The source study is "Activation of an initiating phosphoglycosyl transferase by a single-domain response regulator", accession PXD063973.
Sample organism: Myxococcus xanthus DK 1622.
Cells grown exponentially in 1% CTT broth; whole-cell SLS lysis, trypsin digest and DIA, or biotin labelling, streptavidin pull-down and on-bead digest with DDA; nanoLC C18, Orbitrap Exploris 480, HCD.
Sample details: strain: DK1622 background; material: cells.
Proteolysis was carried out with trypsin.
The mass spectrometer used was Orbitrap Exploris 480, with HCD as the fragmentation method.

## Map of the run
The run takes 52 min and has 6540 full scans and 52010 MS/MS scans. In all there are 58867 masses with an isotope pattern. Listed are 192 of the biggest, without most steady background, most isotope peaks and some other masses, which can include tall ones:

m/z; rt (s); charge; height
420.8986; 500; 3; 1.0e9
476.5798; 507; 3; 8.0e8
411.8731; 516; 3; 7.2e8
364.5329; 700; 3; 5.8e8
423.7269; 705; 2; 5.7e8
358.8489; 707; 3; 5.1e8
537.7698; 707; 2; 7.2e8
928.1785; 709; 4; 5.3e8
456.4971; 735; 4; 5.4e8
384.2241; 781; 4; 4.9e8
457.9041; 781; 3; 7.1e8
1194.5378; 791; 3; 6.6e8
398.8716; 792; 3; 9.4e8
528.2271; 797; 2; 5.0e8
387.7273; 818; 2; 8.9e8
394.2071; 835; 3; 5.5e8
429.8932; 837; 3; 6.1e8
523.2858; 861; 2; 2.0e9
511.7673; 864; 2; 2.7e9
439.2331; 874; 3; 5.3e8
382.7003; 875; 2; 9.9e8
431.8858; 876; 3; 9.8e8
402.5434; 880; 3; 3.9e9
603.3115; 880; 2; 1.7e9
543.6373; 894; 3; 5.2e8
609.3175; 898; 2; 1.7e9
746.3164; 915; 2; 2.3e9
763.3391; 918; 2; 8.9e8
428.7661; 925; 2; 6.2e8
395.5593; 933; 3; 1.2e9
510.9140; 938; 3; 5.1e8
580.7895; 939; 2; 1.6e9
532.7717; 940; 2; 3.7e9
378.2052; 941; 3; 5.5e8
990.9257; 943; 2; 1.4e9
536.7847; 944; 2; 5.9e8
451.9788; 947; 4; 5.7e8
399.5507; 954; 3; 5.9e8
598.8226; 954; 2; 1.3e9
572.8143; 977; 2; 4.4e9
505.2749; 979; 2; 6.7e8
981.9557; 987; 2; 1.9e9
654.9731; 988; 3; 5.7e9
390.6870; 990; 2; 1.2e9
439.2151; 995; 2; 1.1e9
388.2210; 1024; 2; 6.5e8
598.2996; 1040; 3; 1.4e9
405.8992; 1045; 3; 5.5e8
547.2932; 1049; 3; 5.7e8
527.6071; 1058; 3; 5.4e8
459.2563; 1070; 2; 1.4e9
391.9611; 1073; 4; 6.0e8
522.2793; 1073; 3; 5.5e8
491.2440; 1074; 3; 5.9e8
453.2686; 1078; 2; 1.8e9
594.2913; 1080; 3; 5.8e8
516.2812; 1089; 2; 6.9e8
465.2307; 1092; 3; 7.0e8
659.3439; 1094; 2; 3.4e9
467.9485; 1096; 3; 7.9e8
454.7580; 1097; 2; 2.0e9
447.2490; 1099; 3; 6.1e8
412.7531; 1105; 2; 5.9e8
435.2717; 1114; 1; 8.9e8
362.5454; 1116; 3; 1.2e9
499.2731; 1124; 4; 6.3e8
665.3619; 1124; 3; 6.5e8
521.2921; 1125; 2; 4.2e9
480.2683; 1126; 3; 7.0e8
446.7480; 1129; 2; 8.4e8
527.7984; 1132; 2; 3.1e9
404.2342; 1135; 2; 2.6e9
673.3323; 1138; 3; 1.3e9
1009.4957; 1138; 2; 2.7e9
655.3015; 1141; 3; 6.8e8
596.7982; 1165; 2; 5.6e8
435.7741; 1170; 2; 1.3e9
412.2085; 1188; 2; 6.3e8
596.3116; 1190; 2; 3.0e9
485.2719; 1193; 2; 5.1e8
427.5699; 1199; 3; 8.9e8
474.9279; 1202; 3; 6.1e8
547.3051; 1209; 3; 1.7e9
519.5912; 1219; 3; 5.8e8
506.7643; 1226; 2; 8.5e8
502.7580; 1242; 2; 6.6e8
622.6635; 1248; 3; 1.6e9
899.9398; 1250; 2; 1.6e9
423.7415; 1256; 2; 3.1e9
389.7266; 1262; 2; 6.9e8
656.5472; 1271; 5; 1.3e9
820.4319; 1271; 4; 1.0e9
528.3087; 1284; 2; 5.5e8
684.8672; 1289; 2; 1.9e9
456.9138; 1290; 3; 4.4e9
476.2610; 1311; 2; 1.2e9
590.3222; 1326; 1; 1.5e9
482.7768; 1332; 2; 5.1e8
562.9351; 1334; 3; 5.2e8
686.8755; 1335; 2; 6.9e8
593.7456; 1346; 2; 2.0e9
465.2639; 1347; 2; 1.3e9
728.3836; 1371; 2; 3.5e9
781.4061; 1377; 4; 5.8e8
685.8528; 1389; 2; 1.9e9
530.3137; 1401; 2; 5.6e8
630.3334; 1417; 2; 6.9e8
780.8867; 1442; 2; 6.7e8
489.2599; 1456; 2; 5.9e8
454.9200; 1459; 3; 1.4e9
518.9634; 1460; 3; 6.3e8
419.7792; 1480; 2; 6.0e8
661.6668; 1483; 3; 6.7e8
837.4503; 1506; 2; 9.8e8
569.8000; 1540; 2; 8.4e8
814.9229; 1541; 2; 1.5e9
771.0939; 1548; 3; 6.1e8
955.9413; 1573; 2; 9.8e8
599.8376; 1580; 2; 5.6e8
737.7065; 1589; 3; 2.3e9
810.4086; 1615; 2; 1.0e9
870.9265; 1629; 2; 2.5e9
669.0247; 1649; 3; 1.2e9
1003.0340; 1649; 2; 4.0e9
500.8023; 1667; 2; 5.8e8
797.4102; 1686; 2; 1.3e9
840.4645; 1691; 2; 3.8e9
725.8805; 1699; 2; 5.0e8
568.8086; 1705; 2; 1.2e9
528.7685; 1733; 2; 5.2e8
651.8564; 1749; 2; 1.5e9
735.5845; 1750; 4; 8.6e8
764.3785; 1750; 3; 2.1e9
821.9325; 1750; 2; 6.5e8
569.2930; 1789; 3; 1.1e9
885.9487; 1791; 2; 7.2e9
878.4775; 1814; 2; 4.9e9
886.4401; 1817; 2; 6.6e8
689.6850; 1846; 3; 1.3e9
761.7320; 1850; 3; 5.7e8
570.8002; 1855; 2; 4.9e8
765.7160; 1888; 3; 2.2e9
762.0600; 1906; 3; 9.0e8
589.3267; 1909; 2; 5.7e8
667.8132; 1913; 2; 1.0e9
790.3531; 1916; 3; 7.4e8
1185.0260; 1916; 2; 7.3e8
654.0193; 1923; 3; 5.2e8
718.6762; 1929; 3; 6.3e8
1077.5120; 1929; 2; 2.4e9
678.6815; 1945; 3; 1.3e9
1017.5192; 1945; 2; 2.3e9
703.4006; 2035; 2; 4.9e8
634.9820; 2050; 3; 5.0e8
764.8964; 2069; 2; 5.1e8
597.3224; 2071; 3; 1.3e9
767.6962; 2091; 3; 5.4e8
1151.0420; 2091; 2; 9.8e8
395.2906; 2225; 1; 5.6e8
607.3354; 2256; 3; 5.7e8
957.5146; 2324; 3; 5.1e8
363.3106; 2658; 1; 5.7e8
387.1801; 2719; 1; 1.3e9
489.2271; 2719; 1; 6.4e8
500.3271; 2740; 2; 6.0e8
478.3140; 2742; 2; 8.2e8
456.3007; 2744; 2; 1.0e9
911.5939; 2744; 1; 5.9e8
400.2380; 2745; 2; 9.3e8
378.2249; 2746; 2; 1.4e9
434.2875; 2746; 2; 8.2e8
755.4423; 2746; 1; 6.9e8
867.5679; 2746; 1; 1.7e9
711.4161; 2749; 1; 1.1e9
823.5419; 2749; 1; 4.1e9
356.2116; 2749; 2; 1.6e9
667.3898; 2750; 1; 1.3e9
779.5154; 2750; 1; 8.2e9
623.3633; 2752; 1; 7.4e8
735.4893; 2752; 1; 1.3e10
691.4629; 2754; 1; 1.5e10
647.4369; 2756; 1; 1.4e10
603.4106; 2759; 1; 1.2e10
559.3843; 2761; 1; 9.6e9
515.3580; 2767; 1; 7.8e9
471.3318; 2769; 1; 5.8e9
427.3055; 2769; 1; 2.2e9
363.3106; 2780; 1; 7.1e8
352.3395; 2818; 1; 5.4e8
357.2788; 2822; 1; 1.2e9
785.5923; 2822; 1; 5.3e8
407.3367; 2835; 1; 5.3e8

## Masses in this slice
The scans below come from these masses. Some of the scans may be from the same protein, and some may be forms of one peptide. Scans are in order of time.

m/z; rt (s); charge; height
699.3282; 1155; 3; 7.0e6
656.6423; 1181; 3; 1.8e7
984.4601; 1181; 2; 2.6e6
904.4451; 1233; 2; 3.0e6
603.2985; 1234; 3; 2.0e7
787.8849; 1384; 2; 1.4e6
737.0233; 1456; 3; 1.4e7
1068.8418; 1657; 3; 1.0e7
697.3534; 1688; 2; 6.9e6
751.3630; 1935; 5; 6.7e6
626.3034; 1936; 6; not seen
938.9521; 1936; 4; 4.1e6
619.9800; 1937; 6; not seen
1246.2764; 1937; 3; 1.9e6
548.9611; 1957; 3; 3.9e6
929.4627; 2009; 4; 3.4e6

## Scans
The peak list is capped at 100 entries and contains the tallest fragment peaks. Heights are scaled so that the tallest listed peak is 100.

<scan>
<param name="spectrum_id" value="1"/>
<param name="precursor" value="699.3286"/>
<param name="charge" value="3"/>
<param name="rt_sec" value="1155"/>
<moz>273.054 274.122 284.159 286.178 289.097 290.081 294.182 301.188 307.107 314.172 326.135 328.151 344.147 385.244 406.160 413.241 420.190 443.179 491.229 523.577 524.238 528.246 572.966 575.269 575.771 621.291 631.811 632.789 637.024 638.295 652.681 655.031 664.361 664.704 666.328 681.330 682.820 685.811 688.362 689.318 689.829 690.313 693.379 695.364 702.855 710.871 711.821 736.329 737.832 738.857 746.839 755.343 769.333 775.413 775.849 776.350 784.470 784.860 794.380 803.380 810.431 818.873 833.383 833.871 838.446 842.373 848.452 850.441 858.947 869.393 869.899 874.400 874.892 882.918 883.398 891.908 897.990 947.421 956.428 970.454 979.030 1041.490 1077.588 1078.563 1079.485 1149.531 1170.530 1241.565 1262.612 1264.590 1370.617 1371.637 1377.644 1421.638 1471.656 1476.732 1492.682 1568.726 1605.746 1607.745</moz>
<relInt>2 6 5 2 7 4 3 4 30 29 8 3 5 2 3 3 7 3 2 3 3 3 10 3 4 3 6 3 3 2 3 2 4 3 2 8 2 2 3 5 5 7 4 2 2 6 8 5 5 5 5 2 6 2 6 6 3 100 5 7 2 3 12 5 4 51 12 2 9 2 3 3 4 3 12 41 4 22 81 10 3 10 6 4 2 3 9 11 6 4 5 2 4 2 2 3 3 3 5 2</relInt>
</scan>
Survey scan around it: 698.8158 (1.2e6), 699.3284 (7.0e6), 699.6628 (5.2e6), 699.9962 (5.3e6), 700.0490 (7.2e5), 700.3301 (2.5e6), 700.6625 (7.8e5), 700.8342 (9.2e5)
Annotated peaks:
307.107 y2 +C[Carbamidomethyl]Q
420.190 y3 +L
491.229 y4 +A
833.383 y7 +RDA
970.454 y8 +H
1041.490 y9 +A
1170.530 y10 +E
1241.565 y11 +A
621.291 y11²⁺
1370.617 y12 +E
685.811 y12²⁺
1471.656 y13 +T
736.329 y13²⁺
1568.726 y14 +P
784.860 y14²⁺
842.373 y15²⁺ +D
891.908 y16²⁺ +V
956.428 y17²⁺ +E
314.172 b3 +AIE
413.241 b4 +V
1605.746 b15
803.380 b15²⁺
289.097 y2-H2O
290.081 y2-NH3
775.849 y14-H2O²⁺
776.350 y14-NH3²⁺
833.871 y15-NH3²⁺
883.398 y16-NH3²⁺
947.421 y17-H2O²⁺
794.380 b15-H2O²⁺
286.178 a3
385.244 a4
274.122 int(LC[Carbamidomethyl])
326.135 int(EVD-H2O)
328.151 int(PTE)
344.147 int(EVD)
443.179 int(DPTE)
Possible peptides:
1. AIEVDPTEAEAHRDAALC[Carbamidomethyl]Q | 99%

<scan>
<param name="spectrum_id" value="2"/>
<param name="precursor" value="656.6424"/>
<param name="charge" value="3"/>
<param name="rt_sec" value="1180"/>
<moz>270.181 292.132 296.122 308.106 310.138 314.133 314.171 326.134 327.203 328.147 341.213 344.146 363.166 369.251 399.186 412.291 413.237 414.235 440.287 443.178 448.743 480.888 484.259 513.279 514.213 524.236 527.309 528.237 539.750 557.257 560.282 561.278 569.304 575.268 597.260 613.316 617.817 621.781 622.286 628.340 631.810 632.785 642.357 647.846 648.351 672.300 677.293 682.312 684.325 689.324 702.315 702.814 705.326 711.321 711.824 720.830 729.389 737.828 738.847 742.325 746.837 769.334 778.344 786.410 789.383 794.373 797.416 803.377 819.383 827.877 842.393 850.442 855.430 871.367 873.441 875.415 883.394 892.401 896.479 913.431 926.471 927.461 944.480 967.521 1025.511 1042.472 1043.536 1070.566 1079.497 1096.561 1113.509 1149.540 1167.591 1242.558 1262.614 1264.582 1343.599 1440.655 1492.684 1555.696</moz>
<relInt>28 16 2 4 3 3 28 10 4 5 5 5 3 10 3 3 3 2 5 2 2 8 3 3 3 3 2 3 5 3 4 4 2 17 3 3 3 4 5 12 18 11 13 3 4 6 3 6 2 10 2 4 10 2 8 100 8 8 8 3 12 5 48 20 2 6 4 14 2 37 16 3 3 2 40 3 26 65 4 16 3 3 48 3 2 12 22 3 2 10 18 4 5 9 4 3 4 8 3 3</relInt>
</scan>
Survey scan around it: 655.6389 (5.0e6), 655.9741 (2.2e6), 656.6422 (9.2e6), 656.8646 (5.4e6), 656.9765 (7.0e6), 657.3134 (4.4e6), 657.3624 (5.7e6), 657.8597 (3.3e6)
Relative to scan 1, this peptide measures about 128.06 Da lighter. Shared peaks include scan 1's b3, b4 and b15²⁺. Shifted by that mass: scan 1's y3 to 292.132 (y2 here), y4 to 363.166 (y3 here), y7 to 705.326 (y6 here), y8 to 842.393 (y7 here), y9 to 913.431 (y8 here).
Annotated peaks:
292.132 y2 +LC[Carbamidomethyl]
363.166 y3 +A
705.326 y6 +RDA
842.393 y7 +H
913.431 y8 +A
1042.472 y9 +E
1113.509 y10 +A
557.257 y10²⁺
1242.558 y11 +E
621.781 y11²⁺
1343.599 y12 +T
672.300 y12²⁺
1440.655 y13 +P
720.830 y13²⁺
1555.696 y14 +D
778.344 y14²⁺
827.877 y15²⁺ +V
892.401 y16²⁺ +E
314.171 b3 +AIE
413.237 b4 +V
803.377 b15²⁺
711.824 y13-H2O²⁺
769.334 y14-H2O²⁺
883.394 y16-H2O²⁺
794.373 b15-H2O²⁺
296.122 int(DPT-H2O)
310.138 int(PTE-H2O)
314.133 int(DPT)
326.134 int(EVD-H2O)
328.147 int(PTE)
344.146 int(EVD)
399.186 int(PTEA)
443.178 int(DPTE)
622.286 y11²⁺ 13C
Possible peptides:
1. AIEVDPTEAEAHRDAALC[Carbamidomethyl] | 99%

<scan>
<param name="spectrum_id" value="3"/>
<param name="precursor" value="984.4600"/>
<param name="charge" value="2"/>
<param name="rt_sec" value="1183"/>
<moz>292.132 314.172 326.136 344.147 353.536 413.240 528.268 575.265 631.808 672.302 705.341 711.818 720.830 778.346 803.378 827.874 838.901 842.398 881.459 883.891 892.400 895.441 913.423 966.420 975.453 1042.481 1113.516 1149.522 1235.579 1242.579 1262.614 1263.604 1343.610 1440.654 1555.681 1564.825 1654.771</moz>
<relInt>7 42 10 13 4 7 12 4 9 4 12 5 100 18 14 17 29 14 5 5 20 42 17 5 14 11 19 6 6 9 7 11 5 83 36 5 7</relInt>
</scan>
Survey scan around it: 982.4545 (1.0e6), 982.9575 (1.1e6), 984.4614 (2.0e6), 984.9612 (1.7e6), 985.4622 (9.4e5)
Same neutral mass as scan 2, at another charge and at about the same time. Recurring here: that scan's y12, y12²⁺, y13, y13²⁺, y14, y14²⁺, y15²⁺ and y16²⁺.
Annotated peaks:
292.132 y2 +LC[Carbamidomethyl]
705.341 y6
842.398 y7 +H
913.423 y8 +A
1042.481 y9 +E
1113.516 y10 +A
1343.610 y12 +TE
672.302 y12²⁺
1440.654 y13 +P
720.830 y13²⁺
1555.681 y14 +D
778.346 y14²⁺
1654.771 y15 +V
827.874 y15²⁺
892.400 y16²⁺ +E
314.172 b3 +AIE
413.240 b4 +V
528.268 b5 +D
1263.604 b12
803.378 b15²⁺ +RDA
838.901 b16²⁺ +A
895.441 b17²⁺ +L
711.818 y13-H2O²⁺
883.891 y16-NH3²⁺
975.453 prec-H2O²⁺
326.136 int(EVD-H2O)
344.147 int(EVD)
Possible peptides:
1. AIEVDPTEAEAHRDAALC[Carbamidomethyl] | 99%

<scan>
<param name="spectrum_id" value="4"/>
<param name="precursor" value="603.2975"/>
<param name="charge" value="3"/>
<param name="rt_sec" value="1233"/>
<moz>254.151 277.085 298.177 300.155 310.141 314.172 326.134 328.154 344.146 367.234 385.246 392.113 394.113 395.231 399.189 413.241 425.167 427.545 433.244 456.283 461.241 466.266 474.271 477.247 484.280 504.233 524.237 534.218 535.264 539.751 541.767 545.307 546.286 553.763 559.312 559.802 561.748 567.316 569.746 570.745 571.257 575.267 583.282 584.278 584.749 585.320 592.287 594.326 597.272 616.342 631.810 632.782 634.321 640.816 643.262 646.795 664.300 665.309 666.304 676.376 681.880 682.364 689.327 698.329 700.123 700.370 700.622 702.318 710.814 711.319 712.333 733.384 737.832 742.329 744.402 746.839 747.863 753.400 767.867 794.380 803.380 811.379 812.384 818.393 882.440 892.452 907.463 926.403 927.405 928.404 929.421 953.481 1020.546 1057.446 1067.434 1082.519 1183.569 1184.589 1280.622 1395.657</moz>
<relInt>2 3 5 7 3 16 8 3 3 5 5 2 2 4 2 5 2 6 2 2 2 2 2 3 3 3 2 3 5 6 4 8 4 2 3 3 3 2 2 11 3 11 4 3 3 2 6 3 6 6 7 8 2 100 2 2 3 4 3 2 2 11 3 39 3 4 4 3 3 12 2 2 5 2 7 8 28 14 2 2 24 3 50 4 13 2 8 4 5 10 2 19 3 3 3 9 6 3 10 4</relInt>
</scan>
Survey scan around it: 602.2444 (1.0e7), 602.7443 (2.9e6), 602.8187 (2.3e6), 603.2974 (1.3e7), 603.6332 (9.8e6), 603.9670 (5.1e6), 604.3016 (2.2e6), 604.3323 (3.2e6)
Relative to scan 2, the neutral mass is about 160.03 Da lighter. The peaks in common include scan 2's b3, b4 and b15²⁺. Moved by the same mass, divided by the ion's charge: scan 2's y7 to 682.364 (y6 here), y8 to 753.400 (y7 here), y9 to 882.440 (y8 here), y10 to 953.481 (y9 here), y10²⁺ to 477.247 (y9²⁺ here).
Annotated peaks:
545.307 y5
682.364 y6 +H
753.400 y7 +A
882.440 y8 +E
953.481 y9 +A
477.247 y9²⁺
1082.519 y10 +E
541.767 y10²⁺
1183.569 y11 +T
592.287 y11²⁺
1280.622 y12 +P
640.816 y12²⁺
1395.657 y13 +D
698.329 y13²⁺
747.863 y14²⁺ +V
812.384 y15²⁺ +E
314.172 b3 +AIE
413.241 b4 +V
767.867 b14²⁺
803.380 b15²⁺ +A
583.282 y11-H2O²⁺
631.810 y12-H2O²⁺
689.327 y13-H2O²⁺
395.231 b4-H2O
794.380 b15-H2O²⁺
385.246 a4
326.134 int(EVD-H2O)
344.146 int(EVD)
399.189 int(PTEA)
Possible peptides:
1. AIEVDPTEAEAHRDAAL | 99%

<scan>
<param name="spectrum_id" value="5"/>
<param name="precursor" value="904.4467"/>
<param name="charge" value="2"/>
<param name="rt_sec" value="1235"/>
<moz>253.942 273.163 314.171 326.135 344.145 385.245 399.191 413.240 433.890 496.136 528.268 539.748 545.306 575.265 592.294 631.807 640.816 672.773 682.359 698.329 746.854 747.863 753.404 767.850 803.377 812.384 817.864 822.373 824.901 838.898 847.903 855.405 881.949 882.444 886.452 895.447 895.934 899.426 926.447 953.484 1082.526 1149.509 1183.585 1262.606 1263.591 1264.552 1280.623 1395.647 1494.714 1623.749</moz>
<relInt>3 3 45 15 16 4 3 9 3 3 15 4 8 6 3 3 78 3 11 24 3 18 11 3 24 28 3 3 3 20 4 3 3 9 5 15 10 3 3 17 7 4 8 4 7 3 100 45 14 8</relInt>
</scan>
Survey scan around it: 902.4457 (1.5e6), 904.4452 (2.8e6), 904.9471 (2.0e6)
The same neutral mass as scan 4, at another charge and at about the same time. Recurring here: scan 4's y11, y11²⁺, y12, y12²⁺, y13, y13²⁺, y14²⁺ and y15²⁺.
Annotated peaks:
545.306 y5
682.359 y6 +H
753.404 y7 +A
882.444 y8 +E
953.484 y9 +A
1082.526 y10 +E
1183.585 y11 +T
592.294 y11²⁺
1280.623 y12 +P
640.816 y12²⁺
1395.647 y13 +D
698.329 y13²⁺
1494.714 y14 +V
747.863 y14²⁺
1623.749 y15 +E
812.384 y15²⁺
314.171 b3 +AIE
413.240 b4 +V
528.268 b5 +D
855.405 b8 +PTE
926.447 b9 +A
1263.591 b12 +EAH
767.850 b14²⁺ +RD
803.377 b15²⁺ +A
838.898 b16²⁺ +A
1262.606 y12-H2O
631.807 y12-H2O²⁺
385.245 a4
895.447 prec-H2O²⁺
895.934 prec-NH3²⁺
326.135 int(EVD-H2O)
344.145 int(EVD)
399.191 int(PTEA)
Possible peptides:
1. AIEVDPTEAEAHRDAAL | 99%

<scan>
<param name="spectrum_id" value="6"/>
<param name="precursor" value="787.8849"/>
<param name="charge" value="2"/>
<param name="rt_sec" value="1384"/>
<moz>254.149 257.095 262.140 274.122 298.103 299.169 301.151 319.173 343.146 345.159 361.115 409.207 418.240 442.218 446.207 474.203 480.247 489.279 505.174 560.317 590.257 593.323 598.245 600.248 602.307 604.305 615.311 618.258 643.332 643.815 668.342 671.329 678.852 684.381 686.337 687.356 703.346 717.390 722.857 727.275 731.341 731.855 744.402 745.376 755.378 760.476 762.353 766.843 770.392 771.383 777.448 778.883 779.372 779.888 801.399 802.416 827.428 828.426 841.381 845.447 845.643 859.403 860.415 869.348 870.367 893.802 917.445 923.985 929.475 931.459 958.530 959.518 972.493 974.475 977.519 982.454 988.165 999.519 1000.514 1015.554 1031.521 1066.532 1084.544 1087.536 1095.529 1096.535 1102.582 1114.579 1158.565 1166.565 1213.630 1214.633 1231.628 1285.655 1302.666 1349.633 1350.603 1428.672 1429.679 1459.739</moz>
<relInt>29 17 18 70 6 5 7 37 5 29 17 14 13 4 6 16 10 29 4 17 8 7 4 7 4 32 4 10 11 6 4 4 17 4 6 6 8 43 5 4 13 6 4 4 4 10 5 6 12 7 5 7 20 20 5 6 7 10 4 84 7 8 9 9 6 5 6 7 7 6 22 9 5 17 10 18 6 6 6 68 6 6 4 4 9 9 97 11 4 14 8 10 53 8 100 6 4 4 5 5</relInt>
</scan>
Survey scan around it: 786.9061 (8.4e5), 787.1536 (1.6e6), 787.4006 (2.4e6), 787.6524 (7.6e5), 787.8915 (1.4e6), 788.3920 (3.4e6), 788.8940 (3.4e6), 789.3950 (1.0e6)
Annotated peaks:
262.140 y2 +DK
409.207 y3 +F
480.247 y4 +A
593.323 y5 +L
777.448 y7 +AI
977.519 y9 +EA
1114.579 y10 +H
1285.655 y12 +GN
643.332 y12²⁺
678.852 y13²⁺ +A
598.245 b6
727.275 b7 +E
869.348 b9 +AA
982.454 b10 +I
1095.529 b11 +L
1166.565 b12 +A
1428.672 b14 +FD
959.518 y9-H2O
778.883 prec-H2O²⁺
779.372 prec-NH3²⁺
1096.535 b11 13C
1429.679 b14 13C
Possible peptides:
1. SMAGNHEAAILAFDK | 99%

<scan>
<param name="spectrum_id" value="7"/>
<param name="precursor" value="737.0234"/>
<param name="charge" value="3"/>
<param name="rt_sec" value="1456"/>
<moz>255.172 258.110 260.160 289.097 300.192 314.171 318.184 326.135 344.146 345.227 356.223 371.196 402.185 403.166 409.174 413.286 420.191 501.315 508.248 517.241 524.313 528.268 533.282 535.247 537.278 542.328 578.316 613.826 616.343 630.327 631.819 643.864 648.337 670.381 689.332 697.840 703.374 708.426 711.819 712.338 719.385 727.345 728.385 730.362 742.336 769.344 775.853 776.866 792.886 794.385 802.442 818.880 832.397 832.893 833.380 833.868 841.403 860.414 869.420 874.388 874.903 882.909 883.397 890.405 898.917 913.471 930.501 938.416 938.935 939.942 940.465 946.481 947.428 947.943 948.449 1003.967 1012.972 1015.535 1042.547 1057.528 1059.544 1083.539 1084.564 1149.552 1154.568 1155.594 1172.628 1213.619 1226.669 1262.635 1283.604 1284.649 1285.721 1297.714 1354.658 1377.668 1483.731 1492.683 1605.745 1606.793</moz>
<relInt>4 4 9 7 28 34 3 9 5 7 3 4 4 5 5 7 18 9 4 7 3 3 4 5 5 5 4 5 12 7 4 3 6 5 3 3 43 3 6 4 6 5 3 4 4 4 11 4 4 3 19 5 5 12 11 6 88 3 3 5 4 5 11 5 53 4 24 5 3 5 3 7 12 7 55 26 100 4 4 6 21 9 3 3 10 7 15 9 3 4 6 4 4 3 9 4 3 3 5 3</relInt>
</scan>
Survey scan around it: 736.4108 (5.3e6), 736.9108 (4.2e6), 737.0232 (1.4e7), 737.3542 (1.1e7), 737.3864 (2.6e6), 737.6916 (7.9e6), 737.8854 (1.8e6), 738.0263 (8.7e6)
Relative to scan 1, this peptide measures about 113.08 Da heavier. Recurring here: that scan's b3 and b15. Shifted by that mass: that scan's y2 to 420.191 (y3 here), y3 to 533.282 (y4 here), y7 to 946.481 (y8 here), y8 to 1083.539 (y9 here), y9 to 1154.568 (y10 here).
Annotated peaks:
260.160 y2 +QL
420.191 y3 +C[Carbamidomethyl]
533.282 y4 +L
946.481 y8
1083.539 y9 +H
1154.568 y10 +A
1283.604 y11 +E
1354.658 y12 +A
792.886 y14²⁺ +TE
841.403 y15²⁺ +P
898.917 y16²⁺ +D
948.449 y17²⁺ +V
1012.972 y18²⁺ +E
314.171 b3 +AIE
528.268 b5 +VD
1605.745 b15
403.166 y3-NH3
832.397 y15-H2O²⁺
832.893 y15-NH3²⁺
890.405 y16-NH3²⁺
939.942 y17-NH3²⁺
1003.967 y18-H2O²⁺
794.385 b15-H2O²⁺
258.110 int(DAA)
289.097 int(C[Carbamidomethyl]Q)
326.135 int(EVD-H2O)
344.146 int(EVD)
371.196 int(DAAL)
Possible peptides:
1. AIEVDPTEAEAHRDAALC[Carbamidomethyl]QL | 99%

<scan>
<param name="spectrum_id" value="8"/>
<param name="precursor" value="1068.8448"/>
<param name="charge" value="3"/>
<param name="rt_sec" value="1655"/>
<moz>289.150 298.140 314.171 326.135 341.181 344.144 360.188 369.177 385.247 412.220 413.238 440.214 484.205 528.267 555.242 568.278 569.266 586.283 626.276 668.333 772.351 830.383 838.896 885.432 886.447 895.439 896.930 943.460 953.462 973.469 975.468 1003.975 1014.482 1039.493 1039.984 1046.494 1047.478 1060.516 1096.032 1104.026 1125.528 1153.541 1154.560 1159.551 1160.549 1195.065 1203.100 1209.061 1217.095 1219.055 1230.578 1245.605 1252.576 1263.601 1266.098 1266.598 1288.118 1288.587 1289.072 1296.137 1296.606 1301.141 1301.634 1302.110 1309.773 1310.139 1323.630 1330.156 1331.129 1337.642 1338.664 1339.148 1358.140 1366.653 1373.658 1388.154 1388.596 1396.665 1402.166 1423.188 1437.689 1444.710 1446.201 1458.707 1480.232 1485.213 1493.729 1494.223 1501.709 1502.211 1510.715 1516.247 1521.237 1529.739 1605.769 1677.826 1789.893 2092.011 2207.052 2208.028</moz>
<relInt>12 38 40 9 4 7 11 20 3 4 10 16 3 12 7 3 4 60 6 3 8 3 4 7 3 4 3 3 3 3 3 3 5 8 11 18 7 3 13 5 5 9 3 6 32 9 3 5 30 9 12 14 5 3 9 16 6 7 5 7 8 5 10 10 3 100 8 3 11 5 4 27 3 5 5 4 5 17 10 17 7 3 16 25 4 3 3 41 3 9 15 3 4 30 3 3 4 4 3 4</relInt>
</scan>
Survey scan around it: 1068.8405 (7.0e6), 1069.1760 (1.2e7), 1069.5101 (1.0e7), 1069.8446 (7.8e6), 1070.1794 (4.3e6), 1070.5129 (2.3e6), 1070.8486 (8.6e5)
Against scan 7, this peptide measures about 995.46 Da heavier. Recurring here: scan 7's b3, b5 and b15. Moved by the same mass, divided by the ion's charge: scan 7's y15²⁺ to 1339.148 (y25²⁺ here), y16²⁺ to 1396.665 (y26²⁺ here), y17²⁺ to 1446.201 (y27²⁺ here), y18²⁺ to 1510.715 (y28²⁺ here).
Annotated peaks:
289.150 y3 +AAQ
360.188 y4 +A
586.283 y6 +PE
772.351 y8 +GE
885.432 y9 +L
1014.482 y10 +E
1039.984 y19²⁺
1339.148 y25²⁺
1396.665 y26²⁺ +D
1446.201 y27²⁺ +V
1510.715 y28²⁺ +E
314.171 b3 +AIE
413.238 b4 +V
528.267 b5 +D
1263.601 b12
1605.769 b15 +RDA
838.896 b16²⁺ +A
1789.893 b17 +L
895.439 b17²⁺
975.468 b18²⁺ +C[Carbamidomethyl]
1039.493 b19²⁺ +Q
1096.032 b20²⁺ +L
1160.549 b21²⁺ +E
1217.095 b22²⁺ +L
1245.605 b23²⁺ +G
1310.139 b24²⁺ +E
1423.188 b26²⁺ +PE
1458.707 b27²⁺ +A
1494.223 b28²⁺ +A
1529.739 b29²⁺ +A
568.278 y6-H2O
569.266 y6-NH3
1330.156 y25-H2O²⁺
1388.154 y26-NH3²⁺
1437.689 y27-NH3²⁺
1501.709 y28-H2O²⁺
1502.211 y28-NH3²⁺
830.383 b16-NH3²⁺
886.447 b17-H2O²⁺
1301.141 b24-H2O²⁺
1301.634 b24-NH3²⁺
1485.213 b28-H2O²⁺
1521.237 b29-NH3²⁺
385.247 a4
298.140 int(PEA)
369.177 int(PEAA)
440.214 int(PEAAA)
Possible peptides:
1. AIEVDPTEAEAHRDAALC[Carbamidomethyl]QLELGEPEAAAQ | 99%

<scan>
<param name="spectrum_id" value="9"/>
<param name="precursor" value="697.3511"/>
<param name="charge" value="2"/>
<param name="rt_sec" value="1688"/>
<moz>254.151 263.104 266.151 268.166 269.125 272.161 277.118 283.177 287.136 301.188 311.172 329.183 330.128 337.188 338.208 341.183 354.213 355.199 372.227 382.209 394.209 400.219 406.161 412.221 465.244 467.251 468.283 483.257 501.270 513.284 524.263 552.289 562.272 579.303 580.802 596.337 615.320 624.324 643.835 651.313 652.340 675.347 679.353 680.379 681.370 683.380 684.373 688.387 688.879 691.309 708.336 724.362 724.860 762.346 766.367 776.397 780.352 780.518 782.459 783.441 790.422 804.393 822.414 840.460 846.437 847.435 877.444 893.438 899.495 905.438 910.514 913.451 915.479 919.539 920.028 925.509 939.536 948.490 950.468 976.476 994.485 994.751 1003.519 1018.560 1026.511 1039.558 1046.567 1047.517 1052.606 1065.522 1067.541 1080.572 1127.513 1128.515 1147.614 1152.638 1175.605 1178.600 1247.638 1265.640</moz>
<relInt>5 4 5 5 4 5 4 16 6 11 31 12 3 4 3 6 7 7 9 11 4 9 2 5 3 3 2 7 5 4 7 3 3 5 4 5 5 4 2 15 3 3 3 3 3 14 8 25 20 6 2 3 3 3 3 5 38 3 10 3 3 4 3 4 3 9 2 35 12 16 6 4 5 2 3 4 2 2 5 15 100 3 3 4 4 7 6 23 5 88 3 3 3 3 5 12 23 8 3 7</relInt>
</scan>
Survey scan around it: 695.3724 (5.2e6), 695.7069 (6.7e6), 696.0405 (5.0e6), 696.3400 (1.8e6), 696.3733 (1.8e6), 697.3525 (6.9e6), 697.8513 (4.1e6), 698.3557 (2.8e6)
Annotated peaks:
651.313 y5
780.352 y6 +E
893.438 y7 +L
994.485 y8 +T
1065.522 y9 +A
1178.600 y10 +L
1265.640 y11 +S
329.183 b4
400.219 b5 +A
501.270 b6 +T
899.495 b9 +LER
1046.567 b10 +F
1175.605 b11 +E
330.128 y3-H2O
762.346 y6-H2O
976.476 y8-H2O
1047.517 y9-H2O
524.263 y9-H2O²⁺
580.802 y10-H2O²⁺
1247.638 y11-H2O
624.324 y11-H2O²⁺
311.172 b4-H2O
382.209 b5-H2O
483.257 b6-H2O
596.337 b7-H2O
579.303 b11-H2O²⁺
301.188 a4
372.227 a5
1147.614 a11
254.151 int(ASL-H2O)
272.161 int(ASL)
277.118 int(FE)
406.161 int(FEE)
Possible peptides:
1. GASLATLERFEEA | 99%

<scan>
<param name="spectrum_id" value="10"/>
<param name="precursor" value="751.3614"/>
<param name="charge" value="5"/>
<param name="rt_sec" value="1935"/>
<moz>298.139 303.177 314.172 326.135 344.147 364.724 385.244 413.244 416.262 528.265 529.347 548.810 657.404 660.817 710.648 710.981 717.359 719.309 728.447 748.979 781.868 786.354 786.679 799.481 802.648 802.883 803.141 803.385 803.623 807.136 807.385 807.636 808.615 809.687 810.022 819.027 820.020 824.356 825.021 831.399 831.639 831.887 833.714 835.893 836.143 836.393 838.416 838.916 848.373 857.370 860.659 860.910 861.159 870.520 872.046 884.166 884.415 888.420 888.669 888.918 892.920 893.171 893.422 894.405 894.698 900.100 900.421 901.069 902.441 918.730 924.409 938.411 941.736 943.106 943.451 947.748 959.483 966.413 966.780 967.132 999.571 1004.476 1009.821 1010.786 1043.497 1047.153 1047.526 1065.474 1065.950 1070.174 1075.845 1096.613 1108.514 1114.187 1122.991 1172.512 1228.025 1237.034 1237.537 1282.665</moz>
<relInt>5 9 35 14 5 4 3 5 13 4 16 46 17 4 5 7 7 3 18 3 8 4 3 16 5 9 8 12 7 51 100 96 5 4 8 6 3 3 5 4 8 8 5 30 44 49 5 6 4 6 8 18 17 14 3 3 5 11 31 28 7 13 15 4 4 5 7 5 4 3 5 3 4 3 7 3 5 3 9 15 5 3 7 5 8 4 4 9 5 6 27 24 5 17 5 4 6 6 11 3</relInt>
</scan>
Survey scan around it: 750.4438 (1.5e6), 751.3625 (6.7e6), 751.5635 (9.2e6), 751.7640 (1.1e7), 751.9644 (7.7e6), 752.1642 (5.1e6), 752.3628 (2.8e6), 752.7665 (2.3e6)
Against scan 8, the neutral mass is about 548.26 Da heavier. The peaks in common include that scan's b3, b4 and b5.
Annotated peaks:
303.177 y2 +QR
416.262 y3 +L
529.347 y4 +L
657.404 y5 +Q
728.447 y6 +A
364.724 y6²⁺
799.481 y7 +A
870.520 y8 +A
999.571 y9 +E
1096.613 y10 +P
548.810 y10²⁺
660.817 y12²⁺ +GE[Cation:Ca]
717.359 y13²⁺ +L
781.868 y14²⁺ +E
838.416 y15²⁺ +L
902.441 y16²⁺ +Q
900.100 y24³⁺
943.106 y25³⁺ +E
966.780 y26³⁺ +A
1009.821 y27³⁺ +E
1043.497 y28³⁺ +T
1075.845 y29³⁺ +P
1114.187 y30³⁺ +D
314.172 b3 +AIE
413.244 b4 +V
528.265 b5 +D
803.385 b15²⁺
1108.514 b11-H2O
385.244 a4
298.139 int(PEA)
326.135 int(EVD-H2O)
344.147 int(EVD)
838.916 y15²⁺ 13C
Possible peptides:
1. AIEVDPTEAEAHRDAALC[Carbamidomethyl]QLELGEPEAAAQLLQR + a calcium ion in place of two protons (+37.947 Da) (site open) | 90%

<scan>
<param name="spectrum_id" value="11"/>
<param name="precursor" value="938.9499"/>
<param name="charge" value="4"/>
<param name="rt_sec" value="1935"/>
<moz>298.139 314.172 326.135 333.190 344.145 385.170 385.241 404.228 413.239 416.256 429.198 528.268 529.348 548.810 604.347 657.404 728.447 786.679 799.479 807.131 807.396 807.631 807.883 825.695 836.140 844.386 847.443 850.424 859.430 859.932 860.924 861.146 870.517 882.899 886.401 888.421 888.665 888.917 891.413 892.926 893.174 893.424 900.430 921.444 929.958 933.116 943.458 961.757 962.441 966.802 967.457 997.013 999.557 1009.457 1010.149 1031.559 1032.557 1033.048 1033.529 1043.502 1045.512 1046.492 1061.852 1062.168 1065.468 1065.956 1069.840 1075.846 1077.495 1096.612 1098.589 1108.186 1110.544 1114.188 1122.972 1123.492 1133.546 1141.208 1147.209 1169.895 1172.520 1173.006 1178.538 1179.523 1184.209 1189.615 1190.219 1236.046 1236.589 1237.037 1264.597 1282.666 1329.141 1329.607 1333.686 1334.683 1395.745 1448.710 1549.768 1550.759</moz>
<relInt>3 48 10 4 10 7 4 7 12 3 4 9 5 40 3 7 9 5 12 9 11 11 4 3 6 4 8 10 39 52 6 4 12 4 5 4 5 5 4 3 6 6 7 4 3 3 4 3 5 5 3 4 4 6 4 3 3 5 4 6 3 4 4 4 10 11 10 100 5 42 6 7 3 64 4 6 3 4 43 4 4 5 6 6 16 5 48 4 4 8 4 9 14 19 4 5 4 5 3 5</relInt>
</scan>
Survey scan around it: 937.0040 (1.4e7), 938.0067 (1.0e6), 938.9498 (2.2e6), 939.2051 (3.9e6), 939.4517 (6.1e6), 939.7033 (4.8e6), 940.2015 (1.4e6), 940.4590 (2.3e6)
The same neutral mass as scan 10, in a different charge state and at about the same time. A modification may sit on another residue here, which would move the fragments between the two sites. The peaks in common include that scan's y8, y9, y10, y10²⁺, y26³⁺, y28³⁺, y29³⁺ and y30³⁺.
Annotated peaks:
416.256 y3 +LQR
529.348 y4 +L
657.404 y5 +Q
728.447 y6 +A
799.479 y7 +A
870.517 y8 +A
999.557 y9 +E
1096.612 y10 +P
548.810 y10²⁺
1282.666 y12 +GE
1395.745 y13 +L
966.802 y26³⁺
1043.502 y28³⁺ +TE
1075.846 y29³⁺ +P
1114.188 y30³⁺ +D
1147.209 y31³⁺ +V
1190.219 y32³⁺ +E
892.926 y32⁴⁺
314.172 b3 +AIE
413.239 b4 +V
528.268 b5 +D
1179.523 b21²⁺
786.679 b21³⁺
1236.046 b22²⁺ +L
886.401 b24³⁺ +GE
961.757 b26³⁺ +PE
1236.589 y22-H2O²⁺
298.139 int(PEA)
326.135 int(EVD-H2O)
344.145 int(EVD)
429.198 int(ELGE)
893.174 y32⁴⁺ 13C
893.424 y32⁴⁺ 13C2
Possible peptides:
1. AIEVDPTEAEAHRDAALC[Carbamidomethyl]QLELGEPEAAAQLLQR and a calcium ion in place of two protons (+37.947 Da), position not fixed by the fragments | 90%

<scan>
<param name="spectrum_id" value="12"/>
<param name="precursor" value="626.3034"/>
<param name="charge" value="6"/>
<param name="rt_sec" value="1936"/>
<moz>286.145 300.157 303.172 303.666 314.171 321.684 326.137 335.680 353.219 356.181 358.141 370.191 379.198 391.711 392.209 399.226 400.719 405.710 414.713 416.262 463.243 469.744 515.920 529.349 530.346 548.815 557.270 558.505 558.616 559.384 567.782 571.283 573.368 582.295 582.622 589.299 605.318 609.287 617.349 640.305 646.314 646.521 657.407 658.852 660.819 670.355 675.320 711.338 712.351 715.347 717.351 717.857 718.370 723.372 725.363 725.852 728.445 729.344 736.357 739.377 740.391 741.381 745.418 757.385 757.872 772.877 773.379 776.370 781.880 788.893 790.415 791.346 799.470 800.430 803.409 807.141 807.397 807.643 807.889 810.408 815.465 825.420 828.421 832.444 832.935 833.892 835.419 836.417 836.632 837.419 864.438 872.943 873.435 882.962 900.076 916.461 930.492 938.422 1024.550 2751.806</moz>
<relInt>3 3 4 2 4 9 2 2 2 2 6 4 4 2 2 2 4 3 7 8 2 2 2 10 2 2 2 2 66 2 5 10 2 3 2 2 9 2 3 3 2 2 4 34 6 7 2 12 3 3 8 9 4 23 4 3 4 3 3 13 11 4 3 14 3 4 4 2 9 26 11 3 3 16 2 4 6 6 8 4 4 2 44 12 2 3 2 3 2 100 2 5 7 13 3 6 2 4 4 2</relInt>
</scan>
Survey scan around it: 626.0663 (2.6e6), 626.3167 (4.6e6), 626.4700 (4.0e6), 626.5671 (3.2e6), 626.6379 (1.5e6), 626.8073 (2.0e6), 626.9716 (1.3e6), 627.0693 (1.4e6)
Annotated peaks:
303.172 y2 +QR
416.262 y3 +L
529.349 y4 +L
657.407 y5 +Q
728.445 y6 +A
799.470 y7 +A
567.782 y10²⁺ +PE[Cation:Ca]A
660.819 y12²⁺ +GE
717.351 y13²⁺ +L
781.880 y14²⁺ +E
314.171 b3 +AIE
772.877 y14-H2O²⁺
773.379 y14-NH3²⁺
717.857 y13²⁺ 13C
Possible peptides:
1. AIEVDPTEAEAHRDAALC[Carbamidomethyl]QLELGEPEAAAQLLQR plus a calcium ion in place of two protons (+37.947 Da), site not determined | 40%

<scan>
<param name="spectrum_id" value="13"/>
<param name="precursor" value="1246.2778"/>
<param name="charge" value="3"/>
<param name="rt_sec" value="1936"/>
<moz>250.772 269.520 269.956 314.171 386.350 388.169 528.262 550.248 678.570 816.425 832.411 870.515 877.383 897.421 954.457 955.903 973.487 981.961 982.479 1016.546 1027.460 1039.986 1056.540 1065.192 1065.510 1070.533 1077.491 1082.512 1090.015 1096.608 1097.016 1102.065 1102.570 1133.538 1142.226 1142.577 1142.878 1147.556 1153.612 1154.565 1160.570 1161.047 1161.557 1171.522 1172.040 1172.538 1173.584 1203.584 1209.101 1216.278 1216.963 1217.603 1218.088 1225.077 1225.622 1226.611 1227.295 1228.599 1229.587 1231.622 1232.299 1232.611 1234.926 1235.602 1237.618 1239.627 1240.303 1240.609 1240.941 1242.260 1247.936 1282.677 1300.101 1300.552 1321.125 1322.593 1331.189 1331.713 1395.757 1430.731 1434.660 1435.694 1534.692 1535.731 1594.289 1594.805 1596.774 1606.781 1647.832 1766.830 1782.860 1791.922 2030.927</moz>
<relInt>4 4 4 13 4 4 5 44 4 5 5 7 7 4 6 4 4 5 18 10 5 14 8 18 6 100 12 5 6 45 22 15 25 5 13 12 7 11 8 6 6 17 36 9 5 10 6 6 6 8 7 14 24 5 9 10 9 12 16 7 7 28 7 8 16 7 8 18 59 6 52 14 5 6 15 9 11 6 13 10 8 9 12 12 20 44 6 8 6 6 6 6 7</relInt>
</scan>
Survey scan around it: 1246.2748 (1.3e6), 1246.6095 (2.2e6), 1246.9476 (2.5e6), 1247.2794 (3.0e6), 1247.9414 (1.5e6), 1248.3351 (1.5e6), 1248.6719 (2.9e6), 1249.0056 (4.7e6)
Annotated peaks:
870.515 y8
1096.608 y10 +PE
1282.677 y12 +GE
1395.757 y13 +L
1226.611 y22²⁺
1430.731 y26²⁺
1594.289 y29²⁺ +PTE
314.171 b3 +AIE
550.248 b5 +VD[Cation:Na]
877.383 b8 +PTE
1171.522 b21²⁺
1321.125 b24²⁺ +LGE
897.421 b17-H2O²⁺
1240.609 prec-NH3³⁺
1240.941 prec-NH3³⁺ 13C
1594.805 y29²⁺ 13C
Possible peptides:
1. AIEVDPTEAEAHRDAALC[Carbamidomethyl]QLELGEPEAAAQLLQR with a sodium ion in place of a proton (+21.982 Da) (unlocalised) | 40%

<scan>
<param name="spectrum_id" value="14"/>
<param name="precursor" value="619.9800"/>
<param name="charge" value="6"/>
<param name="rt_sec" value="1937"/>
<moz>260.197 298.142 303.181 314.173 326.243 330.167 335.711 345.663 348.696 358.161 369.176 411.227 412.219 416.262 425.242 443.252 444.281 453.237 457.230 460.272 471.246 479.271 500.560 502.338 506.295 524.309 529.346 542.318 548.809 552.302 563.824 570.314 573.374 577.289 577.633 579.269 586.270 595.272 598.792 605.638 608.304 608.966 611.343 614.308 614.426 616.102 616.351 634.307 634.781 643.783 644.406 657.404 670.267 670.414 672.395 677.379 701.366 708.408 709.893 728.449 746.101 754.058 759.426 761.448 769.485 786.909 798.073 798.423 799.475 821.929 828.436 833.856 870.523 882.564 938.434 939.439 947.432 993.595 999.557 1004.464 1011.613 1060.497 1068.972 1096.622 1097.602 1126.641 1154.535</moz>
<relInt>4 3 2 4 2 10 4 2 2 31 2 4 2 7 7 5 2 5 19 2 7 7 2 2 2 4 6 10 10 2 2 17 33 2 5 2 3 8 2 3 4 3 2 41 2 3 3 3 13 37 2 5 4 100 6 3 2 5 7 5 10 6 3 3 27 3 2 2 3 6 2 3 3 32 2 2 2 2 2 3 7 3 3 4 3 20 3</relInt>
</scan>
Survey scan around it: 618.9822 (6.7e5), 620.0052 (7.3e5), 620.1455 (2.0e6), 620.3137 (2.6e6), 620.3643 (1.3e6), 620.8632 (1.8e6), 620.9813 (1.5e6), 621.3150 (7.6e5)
Relative to scan 11, the neutral mass is about 37.93 Da lighter. The peaks in common include scan 11's y4, y5, y6, y7, y8, y9, y10 and y10²⁺.
Annotated peaks:
303.181 y2 +QR
416.262 y3 +L
529.346 y4 +L
657.404 y5 +Q
728.449 y6 +A
799.475 y7 +A
870.523 y8 +A
999.557 y9 +E
1096.622 y10 +P
548.809 y10²⁺
314.173 b3 +AIE
Possible peptides:
1. AIEVDPTEAEAHRDAALC[Carbamidomethyl]QLELGEPEAAAQLLQR | 90%

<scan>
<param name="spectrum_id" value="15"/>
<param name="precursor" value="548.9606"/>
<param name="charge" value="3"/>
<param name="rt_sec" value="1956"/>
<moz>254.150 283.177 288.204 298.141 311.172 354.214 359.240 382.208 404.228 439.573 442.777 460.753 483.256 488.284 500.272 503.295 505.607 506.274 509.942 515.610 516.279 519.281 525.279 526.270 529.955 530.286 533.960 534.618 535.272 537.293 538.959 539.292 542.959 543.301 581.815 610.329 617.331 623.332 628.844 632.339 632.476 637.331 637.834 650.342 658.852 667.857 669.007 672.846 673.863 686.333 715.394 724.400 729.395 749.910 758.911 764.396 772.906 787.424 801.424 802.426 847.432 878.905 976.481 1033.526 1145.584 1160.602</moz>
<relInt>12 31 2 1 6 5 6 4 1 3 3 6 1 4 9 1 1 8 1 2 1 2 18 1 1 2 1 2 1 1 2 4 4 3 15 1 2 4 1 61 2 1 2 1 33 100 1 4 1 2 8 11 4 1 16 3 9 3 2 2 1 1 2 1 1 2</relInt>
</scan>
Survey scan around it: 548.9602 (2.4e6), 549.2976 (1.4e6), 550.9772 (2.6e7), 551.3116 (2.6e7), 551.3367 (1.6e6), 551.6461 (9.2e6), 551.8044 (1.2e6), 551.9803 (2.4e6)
Annotated peaks:
288.204 y2 +LR
359.240 y3 +A
488.284 y4 +E
617.331 y5 +E
764.396 y6 +F
460.753 y7²⁺ +R
525.279 y8²⁺ +E
581.815 y9²⁺ +L
632.339 y10²⁺ +T
667.857 y11²⁺ +A
724.400 y12²⁺ +L
758.911 y13²⁺ +S[Dehydrated]
506.274 y13³⁺
529.955 y14³⁺ +A
311.172 b4
382.208 b5 +A
483.256 b6 +T
623.332 y10-H2O²⁺
658.852 y11-H2O²⁺
715.394 y12-H2O²⁺
749.910 y13-H2O²⁺
283.177 a4
354.214 a5
542.959 prec-H2O³⁺
254.150 int(AS[Dehydrated]L)
530.286 y14³⁺ 13C
Possible peptides:
1. GAS[Dehydrated]LATLERFEEALR | 85%

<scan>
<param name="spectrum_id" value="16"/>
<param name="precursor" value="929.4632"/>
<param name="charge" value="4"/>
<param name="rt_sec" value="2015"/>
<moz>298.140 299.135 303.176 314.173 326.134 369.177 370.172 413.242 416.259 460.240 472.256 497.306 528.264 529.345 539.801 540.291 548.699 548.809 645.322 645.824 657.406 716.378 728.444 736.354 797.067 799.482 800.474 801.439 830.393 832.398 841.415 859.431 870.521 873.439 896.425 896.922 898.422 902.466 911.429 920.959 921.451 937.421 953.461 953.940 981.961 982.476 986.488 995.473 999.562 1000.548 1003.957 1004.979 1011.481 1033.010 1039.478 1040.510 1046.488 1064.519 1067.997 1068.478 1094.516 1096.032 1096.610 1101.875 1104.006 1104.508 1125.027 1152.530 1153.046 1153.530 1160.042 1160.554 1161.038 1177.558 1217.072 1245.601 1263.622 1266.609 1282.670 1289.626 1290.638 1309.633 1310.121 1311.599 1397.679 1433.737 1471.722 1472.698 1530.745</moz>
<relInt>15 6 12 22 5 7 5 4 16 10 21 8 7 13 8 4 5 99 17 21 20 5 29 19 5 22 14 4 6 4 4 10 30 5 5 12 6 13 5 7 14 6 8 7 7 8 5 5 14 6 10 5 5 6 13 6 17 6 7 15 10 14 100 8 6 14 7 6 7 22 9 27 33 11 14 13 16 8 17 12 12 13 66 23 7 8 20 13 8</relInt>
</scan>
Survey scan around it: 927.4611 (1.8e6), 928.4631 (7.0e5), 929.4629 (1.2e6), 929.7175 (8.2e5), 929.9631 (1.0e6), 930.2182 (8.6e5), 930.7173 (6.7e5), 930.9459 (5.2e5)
Same neutral mass as scan 14, at another charge. Shared peaks include that scan's y4, y5, y6, y7, y8, y9, y10 and y10²⁺.
Annotated peaks:
303.176 y2 +QR
416.259 y3 +L
529.345 y4 +L
657.406 y5 +Q
728.444 y6 +A
799.482 y7 +A
870.521 y8 +A
999.562 y9 +E
1096.610 y10 +P
548.809 y10²⁺
1282.670 y12 +GE
1177.558 y32³⁺
314.173 b3 +AIE
413.242 b4 +V
528.264 b5 +D
1039.478 b19²⁺
1096.032 b20²⁺ +L
1160.554 b21²⁺ +E
1217.072 b22²⁺ +L
1245.601 b23²⁺ +G
1310.121 b24²⁺ +E
539.801 y10-H2O²⁺
540.291 y10-NH3²⁺
830.393 b16-NH3²⁺
298.140 int(PEA)
369.177 int(PEAA)
Possible peptides:
1. AIEVDPTEAEAHRDAALC[Carbamidomethyl]QLELGEPEAAAQLLQR | 99%

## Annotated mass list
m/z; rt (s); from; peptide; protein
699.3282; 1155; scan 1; AIEVDPTEAEAHRDAALC[Carbamidomethyl]Q; Tetratricopeptide repeat protein (Q1D7F6)
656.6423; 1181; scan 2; AIEVDPTEAEAHRDAALC[Carbamidomethyl]; Tetratricopeptide repeat protein (Q1D7F6)
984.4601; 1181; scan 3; AIEVDPTEAEAHRDAALC[Carbamidomethyl]; Tetratricopeptide repeat protein (Q1D7F6)
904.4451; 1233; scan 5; AIEVDPTEAEAHRDAAL; Tetratricopeptide repeat protein (Q1D7F6)
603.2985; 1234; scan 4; AIEVDPTEAEAHRDAAL; Tetratricopeptide repeat protein (Q1D7F6)
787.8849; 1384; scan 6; SMAGNHEAAILAFDK; Tetratricopeptide repeat protein (Q1D7F6)
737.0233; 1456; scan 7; AIEVDPTEAEAHRDAALC[Carbamidomethyl]QL; Tetratricopeptide repeat protein (Q1D7F6)
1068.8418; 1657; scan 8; AIEVDPTEAEAHRDAALC[Carbamidomethyl]QLELGEPEAAAQ; Tetratricopeptide repeat protein (Q1D7F6)
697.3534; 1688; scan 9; GASLATLERFEEA; Tetratricopeptide repeat protein (Q1D7F6)
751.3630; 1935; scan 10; AIEVDPTEAEAHRDAALC[Carbamidomethyl]QLELGEPEAAAQLLQR with a calcium ion in place of two protons (+37.947 Da) (unlocalised); Tetratricopeptide repeat protein (Q1D7F6)
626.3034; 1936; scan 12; AIEVDPTEAEAHRDAALC[Carbamidomethyl]QLELGEPEAAAQLLQR plus a calcium ion in place of two protons (+37.947 Da), site not determined (only a guess); Tetratricopeptide repeat protein (Q1D7F6), if the peptide is right
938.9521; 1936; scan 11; AIEVDPTEAEAHRDAALC[Carbamidomethyl]QLELGEPEAAAQLLQR plus a calcium ion in place of two protons (+37.947 Da), site not determined; Tetratricopeptide repeat protein (Q1D7F6)
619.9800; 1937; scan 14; AIEVDPTEAEAHRDAALC[Carbamidomethyl]QLELGEPEAAAQLLQR; Tetratricopeptide repeat protein (Q1D7F6)
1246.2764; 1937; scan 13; AIEVDPTEAEAHRDAALC[Carbamidomethyl]QLELGEPEAAAQLLQR + a sodium ion in place of a proton (+21.982 Da) (site open) (only a guess); Tetratricopeptide repeat protein (Q1D7F6), if the peptide is right
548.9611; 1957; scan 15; GAS[Dehydrated]LATLERFEEALR; Tetratricopeptide repeat protein (Q1D7F6)
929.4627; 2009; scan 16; AIEVDPTEAEAHRDAALC[Carbamidomethyl]QLELGEPEAAAQLLQR; Tetratricopeptide repeat protein (Q1D7F6)

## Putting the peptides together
- Scans 1, 2, 3, 4, 5, 6, 7, 8, 9, 10, 11, 14, 15 and 16: 9 peptides of Tetratricopeptide repeat protein (MXAN_3218, Q1D7F6). These scans cover residues 16-30, 46-60 and 65-98 of its 188 residues. Scans 12 and 13 may belong here too.